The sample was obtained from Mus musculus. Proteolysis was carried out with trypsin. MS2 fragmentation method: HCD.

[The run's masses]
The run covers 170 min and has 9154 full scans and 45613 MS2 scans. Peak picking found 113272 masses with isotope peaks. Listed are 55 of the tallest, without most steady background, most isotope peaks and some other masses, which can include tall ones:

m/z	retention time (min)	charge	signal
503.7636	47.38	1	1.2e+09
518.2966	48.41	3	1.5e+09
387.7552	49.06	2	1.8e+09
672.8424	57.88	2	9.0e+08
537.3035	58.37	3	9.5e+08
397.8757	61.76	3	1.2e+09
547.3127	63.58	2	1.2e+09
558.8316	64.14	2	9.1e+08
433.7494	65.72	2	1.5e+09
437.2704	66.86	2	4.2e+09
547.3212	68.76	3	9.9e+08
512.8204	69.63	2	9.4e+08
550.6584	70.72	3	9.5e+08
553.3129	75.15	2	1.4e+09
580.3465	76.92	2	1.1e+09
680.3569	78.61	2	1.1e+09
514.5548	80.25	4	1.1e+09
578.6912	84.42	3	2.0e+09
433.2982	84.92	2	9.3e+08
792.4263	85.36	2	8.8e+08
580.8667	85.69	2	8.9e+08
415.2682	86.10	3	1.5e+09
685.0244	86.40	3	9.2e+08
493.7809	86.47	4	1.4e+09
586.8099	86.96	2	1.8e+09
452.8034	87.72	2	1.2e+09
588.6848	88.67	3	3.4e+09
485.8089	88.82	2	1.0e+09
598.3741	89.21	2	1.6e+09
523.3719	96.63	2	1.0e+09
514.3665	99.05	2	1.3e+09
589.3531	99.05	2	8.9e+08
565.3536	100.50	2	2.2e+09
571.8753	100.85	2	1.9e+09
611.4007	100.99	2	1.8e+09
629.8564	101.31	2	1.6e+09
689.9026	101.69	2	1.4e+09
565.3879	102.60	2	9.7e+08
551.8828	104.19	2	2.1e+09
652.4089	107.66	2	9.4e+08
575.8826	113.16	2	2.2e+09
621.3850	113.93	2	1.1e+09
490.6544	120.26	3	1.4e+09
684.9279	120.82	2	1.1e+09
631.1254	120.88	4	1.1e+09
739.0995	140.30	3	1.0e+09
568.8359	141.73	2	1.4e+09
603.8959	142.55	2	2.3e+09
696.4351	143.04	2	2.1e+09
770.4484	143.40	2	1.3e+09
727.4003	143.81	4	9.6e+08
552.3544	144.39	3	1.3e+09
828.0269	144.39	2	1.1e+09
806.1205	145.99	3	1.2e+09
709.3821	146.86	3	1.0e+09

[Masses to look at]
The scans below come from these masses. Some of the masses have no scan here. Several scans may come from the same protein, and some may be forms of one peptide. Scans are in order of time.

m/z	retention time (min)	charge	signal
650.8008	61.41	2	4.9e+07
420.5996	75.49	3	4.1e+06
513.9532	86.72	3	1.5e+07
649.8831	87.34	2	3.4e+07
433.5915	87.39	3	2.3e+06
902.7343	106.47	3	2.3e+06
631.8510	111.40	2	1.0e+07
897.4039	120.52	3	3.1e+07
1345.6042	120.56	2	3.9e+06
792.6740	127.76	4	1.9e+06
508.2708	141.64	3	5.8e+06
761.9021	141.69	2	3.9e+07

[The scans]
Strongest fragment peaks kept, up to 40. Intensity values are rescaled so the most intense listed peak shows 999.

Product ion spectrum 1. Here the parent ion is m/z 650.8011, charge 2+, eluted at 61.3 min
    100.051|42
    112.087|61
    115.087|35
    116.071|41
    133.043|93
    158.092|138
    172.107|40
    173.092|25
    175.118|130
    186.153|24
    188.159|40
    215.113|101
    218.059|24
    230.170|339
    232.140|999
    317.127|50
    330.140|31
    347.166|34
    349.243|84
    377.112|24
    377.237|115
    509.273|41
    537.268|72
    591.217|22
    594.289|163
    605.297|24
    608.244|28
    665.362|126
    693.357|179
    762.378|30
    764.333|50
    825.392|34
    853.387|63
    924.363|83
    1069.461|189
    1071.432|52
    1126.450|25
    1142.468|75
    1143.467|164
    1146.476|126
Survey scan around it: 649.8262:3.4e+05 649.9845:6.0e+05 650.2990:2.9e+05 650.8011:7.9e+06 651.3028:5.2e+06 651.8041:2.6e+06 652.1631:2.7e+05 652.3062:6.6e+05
Fragment matches:
175.118 → y1 +R
232.140 → y2 +G
347.166 → y3 +D
608.244 → y5 +C[Carbamidomethyl]T
764.333 → y7 +GV
924.363 → y8 +C[Carbamidomethyl]
377.237 → b1 +[TMT6plex]-F
537.268 → b2 +C[Carbamidomethyl]
594.289 → b3 +G
693.357 → b4 +V
853.387 → b5 +C[Carbamidomethyl]
1069.461 → b7 +TD
158.092 → y1-17
215.113 → y2-17
330.140 → y3-17
591.217 → y5-17
349.243 → a1
509.273 → a2
665.362 → a4
825.392 → a5
218.059 → int(C[Carbamidomethyl]G)
317.127 → int(C[Carbamidomethyl]GV)
377.112 → int(C[Carbamidomethyl]TD)
112.087 → Imm-R-17
133.043 → Imm-C(cam)
230.170 → tag ion
Interpretation: [TMT6plex]-FC[Carbamidomethyl]GVC[Carbamidomethyl]TDGR (confidence 99%)

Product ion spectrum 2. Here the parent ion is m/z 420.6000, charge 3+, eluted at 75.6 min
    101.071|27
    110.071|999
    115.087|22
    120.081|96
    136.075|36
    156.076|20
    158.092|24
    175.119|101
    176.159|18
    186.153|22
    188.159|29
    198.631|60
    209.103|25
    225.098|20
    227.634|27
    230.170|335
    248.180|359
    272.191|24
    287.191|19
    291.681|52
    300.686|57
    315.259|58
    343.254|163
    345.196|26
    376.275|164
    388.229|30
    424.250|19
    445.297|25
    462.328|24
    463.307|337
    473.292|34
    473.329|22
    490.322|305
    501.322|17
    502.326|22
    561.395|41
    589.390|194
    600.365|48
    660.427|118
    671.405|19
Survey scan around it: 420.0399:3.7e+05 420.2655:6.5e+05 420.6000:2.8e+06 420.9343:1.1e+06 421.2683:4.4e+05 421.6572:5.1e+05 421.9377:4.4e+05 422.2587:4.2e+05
Fragment matches:
376.275 → y1 +K[TMT6plex]
463.307 → y2 +S
600.365 → y3 +H
300.686 → y3(2+)
671.405 → y4 +A
343.254 → b1 +[TMT6plex]-I
490.322 → b2 +F
589.390 → b3 +V
660.427 → b4 +A
445.297 → y2-18
291.681 → y3-18(2+)
315.259 → a1
462.328 → a2
561.395 → a3
209.103 → int(AH)
225.098 → int(HS)
110.071 → Imm-H
120.081 → Imm-F
230.170 → tag ion
Interpretation: [TMT6plex]-IFVAHSK[TMT6plex] (confidence 99%)

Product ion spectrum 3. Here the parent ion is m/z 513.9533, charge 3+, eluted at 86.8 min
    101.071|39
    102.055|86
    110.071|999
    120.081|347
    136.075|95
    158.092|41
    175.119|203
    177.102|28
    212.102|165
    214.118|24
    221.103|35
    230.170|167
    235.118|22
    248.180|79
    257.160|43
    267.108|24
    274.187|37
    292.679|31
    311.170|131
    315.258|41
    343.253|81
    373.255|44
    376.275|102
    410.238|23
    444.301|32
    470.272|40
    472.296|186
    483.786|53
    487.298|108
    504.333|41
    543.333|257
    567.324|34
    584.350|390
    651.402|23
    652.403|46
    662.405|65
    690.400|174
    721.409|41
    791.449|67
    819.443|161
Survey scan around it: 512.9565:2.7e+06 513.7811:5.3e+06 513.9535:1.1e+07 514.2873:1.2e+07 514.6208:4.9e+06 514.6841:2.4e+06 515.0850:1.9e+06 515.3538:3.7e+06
Fragment matches:
175.119 → y1 +R
274.187 → y2 +V
373.255 → y3 +V
487.298 → y4 +N
584.350 → y5 +P
292.679 → y5(2+)
721.409 → y6 +H
343.253 → b1 +[TMT6plex]-L
472.296 → b2 +E
543.333 → b3 +A
690.400 → b4 +F
819.443 → b5 +E
158.092 → y1-17
257.160 → y2-17
470.272 → y4-17
567.324 → y5-17
315.258 → a1
444.301 → a2
662.405 → a4
791.449 → a5
212.102 → int(PN)
214.118 → int(NV)
235.118 → int(HP)
267.108 → int(EH)
311.170 → int(PNV)
410.238 → int(PNVV)
102.055 → Imm-E
110.071 → Imm-H
120.081 → Imm-F
230.170 → tag ion
Interpretation: [TMT6plex]-LEAFEHPNVVR (confidence 99%)

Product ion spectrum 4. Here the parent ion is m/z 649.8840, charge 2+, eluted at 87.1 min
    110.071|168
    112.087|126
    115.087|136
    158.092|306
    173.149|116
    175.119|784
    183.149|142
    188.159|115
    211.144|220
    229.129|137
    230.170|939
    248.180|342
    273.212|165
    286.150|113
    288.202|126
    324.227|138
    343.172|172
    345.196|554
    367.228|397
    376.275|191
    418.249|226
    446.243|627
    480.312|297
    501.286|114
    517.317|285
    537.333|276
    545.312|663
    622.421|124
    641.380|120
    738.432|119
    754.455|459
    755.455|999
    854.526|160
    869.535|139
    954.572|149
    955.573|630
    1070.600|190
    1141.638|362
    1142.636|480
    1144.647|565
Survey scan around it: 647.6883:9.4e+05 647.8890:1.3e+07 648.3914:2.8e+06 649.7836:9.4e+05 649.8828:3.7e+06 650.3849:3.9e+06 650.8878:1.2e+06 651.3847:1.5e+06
Fragment matches:
175.119 → y1 +R
754.455 → y8
954.572 → y10 +TV
345.196 → b1 +[TMT6plex]-D
446.243 → b2 +T
545.312 → b3 +V
755.455 → b5 +PL
158.092 → y1-17
229.129 → y2-17
286.150 → y3-17
343.172 → y4-17
418.249 → a2
517.317 → a3
183.149 → int(PL-28)
211.144 → int(PL)
324.227 → int(PLL)
112.087 → Imm-R-17
230.170 → tag ion
Interpretation: [TMT6plex]-DTVPLLAGGAR (confidence 99%)

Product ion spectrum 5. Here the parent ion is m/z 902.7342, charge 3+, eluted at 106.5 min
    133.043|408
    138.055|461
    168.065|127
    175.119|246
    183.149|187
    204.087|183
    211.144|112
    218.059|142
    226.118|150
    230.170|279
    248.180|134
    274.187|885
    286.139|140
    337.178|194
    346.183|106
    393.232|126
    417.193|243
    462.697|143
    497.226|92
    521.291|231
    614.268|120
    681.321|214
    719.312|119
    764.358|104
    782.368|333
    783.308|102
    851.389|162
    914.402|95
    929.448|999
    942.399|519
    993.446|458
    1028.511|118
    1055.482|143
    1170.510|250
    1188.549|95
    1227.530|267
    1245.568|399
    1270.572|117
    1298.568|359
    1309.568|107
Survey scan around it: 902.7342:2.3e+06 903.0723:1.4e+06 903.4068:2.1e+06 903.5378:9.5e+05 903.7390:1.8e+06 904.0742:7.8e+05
Fragment matches:
175.119 → y1 +R
274.187 → y2 +V
783.308 → y6
993.446 → y8 +PL
497.226 → y8(2+)
1309.568 → y11 +GC[Carbamidomethyl]V
393.232 → b1 +[TMT6plex]-Y
521.291 → b2 +Q
681.321 → b3 +C[Carbamidomethyl]
782.368 → b4 +T
942.399 → b5 +C[Carbamidomethyl]
1055.482 → b6 +L
1170.510 → b7 +D
1227.530 → b8 +G
1298.568 → b9 +A
719.312 → y6-64
929.448 → y8-64
1028.511 → y9-64
1188.549 → y10-64
1245.568 → y11-64
764.358 → b4-18
914.402 → a5
1270.572 → a9
183.149 → int(PL-28)
211.144 → int(PL)
218.059 → int(GC[Carbamidomethyl])
286.139 → int(LDG)
133.043 → Imm-C(cam)
230.170 → tag ion
Interpretation: [TMT6plex]-YQC[Carbamidomethyl]TC[Carbamidomethyl]LDGAVGC[Carbamidomethyl]VPLC[Carbamidomethyl]SM[Oxidation]DVR (confidence 99%)

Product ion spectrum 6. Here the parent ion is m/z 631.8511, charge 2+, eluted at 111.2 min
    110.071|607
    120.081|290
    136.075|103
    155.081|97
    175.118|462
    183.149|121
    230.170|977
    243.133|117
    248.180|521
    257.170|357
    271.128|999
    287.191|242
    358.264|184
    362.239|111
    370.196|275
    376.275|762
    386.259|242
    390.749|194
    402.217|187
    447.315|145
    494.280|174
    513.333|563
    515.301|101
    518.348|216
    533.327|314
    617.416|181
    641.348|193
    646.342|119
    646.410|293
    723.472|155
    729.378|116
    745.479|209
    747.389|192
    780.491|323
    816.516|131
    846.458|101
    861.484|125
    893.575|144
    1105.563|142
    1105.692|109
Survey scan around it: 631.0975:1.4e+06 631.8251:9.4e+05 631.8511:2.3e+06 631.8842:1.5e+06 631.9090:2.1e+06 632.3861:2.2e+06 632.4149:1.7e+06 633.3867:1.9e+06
Fragment matches:
175.118 → y1 +R
861.484 → y7
287.191 → b1 +[TMT6plex]-G
402.217 → b2 +D
515.301 → b3 +I
646.342 → b4 +M
747.389 → b5 +T
846.458 → b6 +V
729.378 → b5-18
230.170 → tag ion
Interpretation: [TMT6plex]-GDIMTVLER (confidence 99%)
Probably co-isolated: [TMT6plex]-GVFIVAAK[TMT6plex], 2+, precursor 631.91. Ions: y1 376.275, b2 386.259, y2 447.315, y3 518.348, b3 533.327, y4 617.416, b4 646.410, b5 745.479, b6 816.516

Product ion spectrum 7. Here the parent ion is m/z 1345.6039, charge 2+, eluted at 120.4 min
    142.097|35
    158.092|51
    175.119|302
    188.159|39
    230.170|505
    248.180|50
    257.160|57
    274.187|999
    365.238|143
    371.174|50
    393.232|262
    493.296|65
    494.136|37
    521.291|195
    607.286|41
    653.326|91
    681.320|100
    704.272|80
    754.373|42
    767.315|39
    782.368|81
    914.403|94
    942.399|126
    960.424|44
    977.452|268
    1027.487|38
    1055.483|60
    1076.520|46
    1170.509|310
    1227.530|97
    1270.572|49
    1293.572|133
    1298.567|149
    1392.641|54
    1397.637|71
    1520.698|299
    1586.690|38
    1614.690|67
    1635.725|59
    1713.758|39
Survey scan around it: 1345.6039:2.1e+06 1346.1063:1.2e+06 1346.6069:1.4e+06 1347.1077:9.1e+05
Compared with scan 5, the neutral mass is about 15.99 Da lighter. Shared peaks include that scan's b4, b5, b6, b7, b8, b9, y1 and y2. Shifted by that mass: scan 5's y6 to 767.315, y8 to 977.452, y11 to 1293.572.
Fragment matches:
175.119 → y1 +R
274.187 → y2 +V
607.286 → y5 +SMD
767.315 → y6 +C[Carbamidomethyl]
977.452 → y8 +PL
1076.520 → y9 +V
1293.572 → y11 +GC[Carbamidomethyl]
1392.641 → y12 +V
1520.698 → y14 +GA
1635.725 → y15 +D
393.232 → b1 +[TMT6plex]-Y
521.291 → b2 +Q
681.320 → b3 +C[Carbamidomethyl]
782.368 → b4 +T
942.399 → b5 +C[Carbamidomethyl]
1055.483 → b6 +L
1170.509 → b7 +D
1227.530 → b8 +G
1298.567 → b9 +A
1397.637 → b10 +V
1614.690 → b12 +GC[Carbamidomethyl]
1713.758 → b13 +V
158.092 → y1-17
257.160 → y2-17
960.424 → y8-17
365.238 → a1
493.296 → a2
653.326 → a3
754.373 → a4
914.403 → a5
1027.487 → a6
1270.572 → a9
1586.690 → a12
371.174 → int(PLC[Carbamidomethyl])
494.136 → int(C[Carbamidomethyl]SMD)
704.272 → int(PLC[Carbamidomethyl]SMD)
230.170 → tag ion
Interpretation: [TMT6plex]-YQC[Carbamidomethyl]TC[Carbamidomethyl]LDGAVGC[Carbamidomethyl]VPLC[Carbamidomethyl]SMDVR (confidence 99%)

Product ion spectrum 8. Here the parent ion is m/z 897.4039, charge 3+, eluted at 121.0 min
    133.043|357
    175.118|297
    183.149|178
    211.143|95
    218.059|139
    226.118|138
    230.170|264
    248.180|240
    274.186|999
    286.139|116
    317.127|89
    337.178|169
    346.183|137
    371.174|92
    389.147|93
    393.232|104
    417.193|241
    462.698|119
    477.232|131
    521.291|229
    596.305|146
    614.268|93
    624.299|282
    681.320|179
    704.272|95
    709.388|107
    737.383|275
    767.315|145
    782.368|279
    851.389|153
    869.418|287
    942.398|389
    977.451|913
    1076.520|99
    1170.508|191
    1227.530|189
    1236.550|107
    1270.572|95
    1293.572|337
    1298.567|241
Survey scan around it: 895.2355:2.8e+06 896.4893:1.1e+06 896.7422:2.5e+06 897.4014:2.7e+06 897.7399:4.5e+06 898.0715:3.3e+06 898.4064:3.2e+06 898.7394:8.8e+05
Same neutral mass as scan 7, in a different charge state. Recurring here: that scan's b8, b9, y1, y2, y6, y8, y9 and y11.
Fragment matches:
175.118 → y1 +R
274.186 → y2 +V
767.315 → y6
977.451 → y8 +PL
1076.520 → y9 +V
1236.550 → y10 +C[Carbamidomethyl]
1293.572 → y11 +G
393.232 → b1 +[TMT6plex]-Y
521.291 → b2 +Q
681.320 → b3 +C[Carbamidomethyl]
782.368 → b4 +T
942.398 → b5 +C[Carbamidomethyl]
1170.508 → b7 +LD
1227.530 → b8 +G
1298.567 → b9 +A
1270.572 → a9
183.149 → int(PL-28)
211.143 → int(PL)
218.059 → int(GC[Carbamidomethyl])
286.139 → int(LDG)
317.127 → int(VGC[Carbamidomethyl])
371.174 → int(PLC[Carbamidomethyl])
389.147 → int(C[Carbamidomethyl]LD)
704.272 → int(PLC[Carbamidomethyl]SMD)
133.043 → Imm-C(cam)
230.170 → tag ion
Interpretation: [TMT6plex]-YQC[Carbamidomethyl]TC[Carbamidomethyl]LDGAVGC[Carbamidomethyl]VPLC[Carbamidomethyl]SMDVR (confidence 99%)

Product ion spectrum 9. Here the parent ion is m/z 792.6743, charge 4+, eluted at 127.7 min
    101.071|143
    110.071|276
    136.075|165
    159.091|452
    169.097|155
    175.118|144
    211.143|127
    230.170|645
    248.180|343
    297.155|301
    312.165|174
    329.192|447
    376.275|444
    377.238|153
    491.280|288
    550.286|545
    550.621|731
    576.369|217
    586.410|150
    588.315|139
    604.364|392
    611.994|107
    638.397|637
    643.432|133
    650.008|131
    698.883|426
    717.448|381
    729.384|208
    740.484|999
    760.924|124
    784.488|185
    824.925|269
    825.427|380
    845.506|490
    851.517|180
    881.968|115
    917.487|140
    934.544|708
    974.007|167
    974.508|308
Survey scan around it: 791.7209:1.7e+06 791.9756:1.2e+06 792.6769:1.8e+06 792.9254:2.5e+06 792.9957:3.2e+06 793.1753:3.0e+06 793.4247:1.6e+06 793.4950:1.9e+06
Fragment matches:
175.118 → y1 +R
329.192 → y3 +PG
638.397 → y6 +PLV
934.544 → y9 +PAQ
698.883 → b10(2+)
824.925 → b12(2+) +HD
550.286 → b12(3+)
974.007 → b15(2+) +LAN
312.165 → y3-17
297.155 → int(PAQ)
101.071 → Imm-Q
110.071 → Imm-H
159.091 → Imm-W
230.170 → tag ion
550.621 → b12(3+)+i
825.427 → b12(2+)+i
974.508 → b15(2+)+i
Interpretation: [TMT6plex]-LEQEVSRPIDHDLANWTPAQPLVPGR (confidence 90%)
Probably co-isolated: [TMT6plex]-FNIIQPGPIK[TMT6plex], 2+, precursor 793.00. Ions: y1 376.275, b2 491.280, y3 586.410, b3 604.364, y4 643.432, b4 717.448, y5 740.484, b5 845.506

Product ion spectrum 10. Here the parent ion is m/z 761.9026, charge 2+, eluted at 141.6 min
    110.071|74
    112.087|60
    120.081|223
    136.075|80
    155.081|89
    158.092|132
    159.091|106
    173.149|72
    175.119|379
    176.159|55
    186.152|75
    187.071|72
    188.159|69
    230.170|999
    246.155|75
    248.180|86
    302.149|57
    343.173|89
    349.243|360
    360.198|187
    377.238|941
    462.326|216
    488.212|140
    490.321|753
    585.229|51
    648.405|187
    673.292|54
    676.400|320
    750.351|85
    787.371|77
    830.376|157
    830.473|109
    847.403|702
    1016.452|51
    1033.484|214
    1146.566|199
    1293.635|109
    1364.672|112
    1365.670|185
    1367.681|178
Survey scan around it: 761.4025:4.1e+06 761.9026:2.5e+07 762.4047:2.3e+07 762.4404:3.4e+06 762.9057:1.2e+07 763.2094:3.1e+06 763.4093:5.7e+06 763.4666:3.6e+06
Fragment matches:
175.119 → y1 +R
246.155 → y2 +A
360.198 → y3 +N
750.351 → y7
847.403 → y8 +P
1033.484 → y9 +W
1146.566 → y10 +L
377.238 → b1 +[TMT6plex]-F
490.321 → b2 +L
676.400 → b3 +W
830.473 → b5 +PG
158.092 → y1-17
343.173 → y3-17
830.376 → y8-17
1016.452 → y9-17
349.243 → a1
462.326 → a2
648.405 → a3
155.081 → int(PG)
187.071 → int(GE)
302.149 → int(PGF)
488.212 → int(PGFGE)
112.087 → Imm-R-17
120.081 → Imm-F
159.091 → Imm-W
230.170 → tag ion
Interpretation: [TMT6plex]-FLWPGFGENAR (confidence 99%)

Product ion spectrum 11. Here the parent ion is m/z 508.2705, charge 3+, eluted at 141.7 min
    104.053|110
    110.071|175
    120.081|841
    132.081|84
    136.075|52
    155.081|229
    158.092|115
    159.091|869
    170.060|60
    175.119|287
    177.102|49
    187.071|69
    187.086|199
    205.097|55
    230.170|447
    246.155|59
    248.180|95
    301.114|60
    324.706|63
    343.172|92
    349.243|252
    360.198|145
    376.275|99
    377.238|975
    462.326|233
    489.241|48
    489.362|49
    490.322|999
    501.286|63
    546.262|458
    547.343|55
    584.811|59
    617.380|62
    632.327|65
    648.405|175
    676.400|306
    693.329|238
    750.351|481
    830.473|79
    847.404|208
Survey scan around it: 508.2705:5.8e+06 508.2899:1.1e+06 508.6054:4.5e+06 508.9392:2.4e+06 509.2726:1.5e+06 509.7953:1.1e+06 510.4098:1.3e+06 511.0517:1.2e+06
The same neutral mass as scan 10, in a different charge state and at about the same time. The peaks in common include that scan's b2, b3, b5, y1, y2, y3, y7 and y8.
Fragment matches:
175.119 → y1 +R
246.155 → y2 +A
360.198 → y3 +N
489.241 → y4 +E
546.262 → y5 +G
693.329 → y6 +F
750.351 → y7 +G
847.404 → y8 +P
377.238 → b1 +[TMT6plex]-F
490.322 → b2 +L
676.400 → b3 +W
830.473 → b5 +PG
158.092 → y1-17
343.172 → y3-17
349.243 → a1
462.326 → a2
648.405 → a3
155.081 → int(PG)
177.102 → int(GF-28)
187.071 → int(GE)
205.097 → int(GF)
301.114 → int(GEN)
120.081 → Imm-F
159.091 → Imm-W
230.170 → tag ion
Interpretation: [TMT6plex]-FLWPGFGENAR (confidence 99%)

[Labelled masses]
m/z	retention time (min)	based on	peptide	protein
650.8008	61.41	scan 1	[TMT6plex]-FC[Carbamidomethyl]GVC[Carbamidomethyl]TDGR	Ccn2
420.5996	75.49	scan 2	[TMT6plex]-IFVAHSK[TMT6plex]	Bcar1 (or a close relative)
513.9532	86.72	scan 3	[TMT6plex]-LEAFEHPNVVR	Cdk4
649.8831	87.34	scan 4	[TMT6plex]-DTVPLLAGGAR	Pck2
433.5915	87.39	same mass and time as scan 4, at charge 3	[TMT6plex]-DTVPLLAGGAR	Pck2
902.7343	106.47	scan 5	[TMT6plex]-YQC[Carbamidomethyl]TC[Carbamidomethyl]LDGAVGC[Carbamidomethyl]VPLC[Carbamidomethyl]SM[Oxidation]DVR	Ccn2
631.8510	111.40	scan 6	[TMT6plex]-GDIMTVLER	Bcar1
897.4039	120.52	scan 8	[TMT6plex]-YQC[Carbamidomethyl]TC[Carbamidomethyl]LDGAVGC[Carbamidomethyl]VPLC[Carbamidomethyl]SMDVR	Ccn2
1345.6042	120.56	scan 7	[TMT6plex]-YQC[Carbamidomethyl]TC[Carbamidomethyl]LDGAVGC[Carbamidomethyl]VPLC[Carbamidomethyl]SMDVR	Ccn2
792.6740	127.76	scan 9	[TMT6plex]-LEQEVSRPIDHDLANWTPAQPLVPGR	Bcar1
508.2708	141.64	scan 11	[TMT6plex]-FLWPGFGENAR	Pck2
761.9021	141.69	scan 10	[TMT6plex]-FLWPGFGENAR	Pck2

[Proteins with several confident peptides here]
- Scans 1, 5, 7 and 8: 2 peptides of CCN family member 2 (Ccn2, P29268). These scans cover residues 121-141 and 282-290 of its 348 residues.
- Scans 2, 6 and 9: 3 peptides of Breast cancer anti-estrogen resistance protein 1 (Bcar1, Q61140). These scans cover residues 27-35, 711-736 and 781-787 of its 874 residues. 1 of the peptides could also come from a close relative.
- Scans 4, 10 and 11: 2 peptides of Phosphoenolpyruvate carboxykinase [GTP], mitochondrial (Pck2, Q8BH04). These scans cover residues 118-128 and 543-553 of its 640 residues.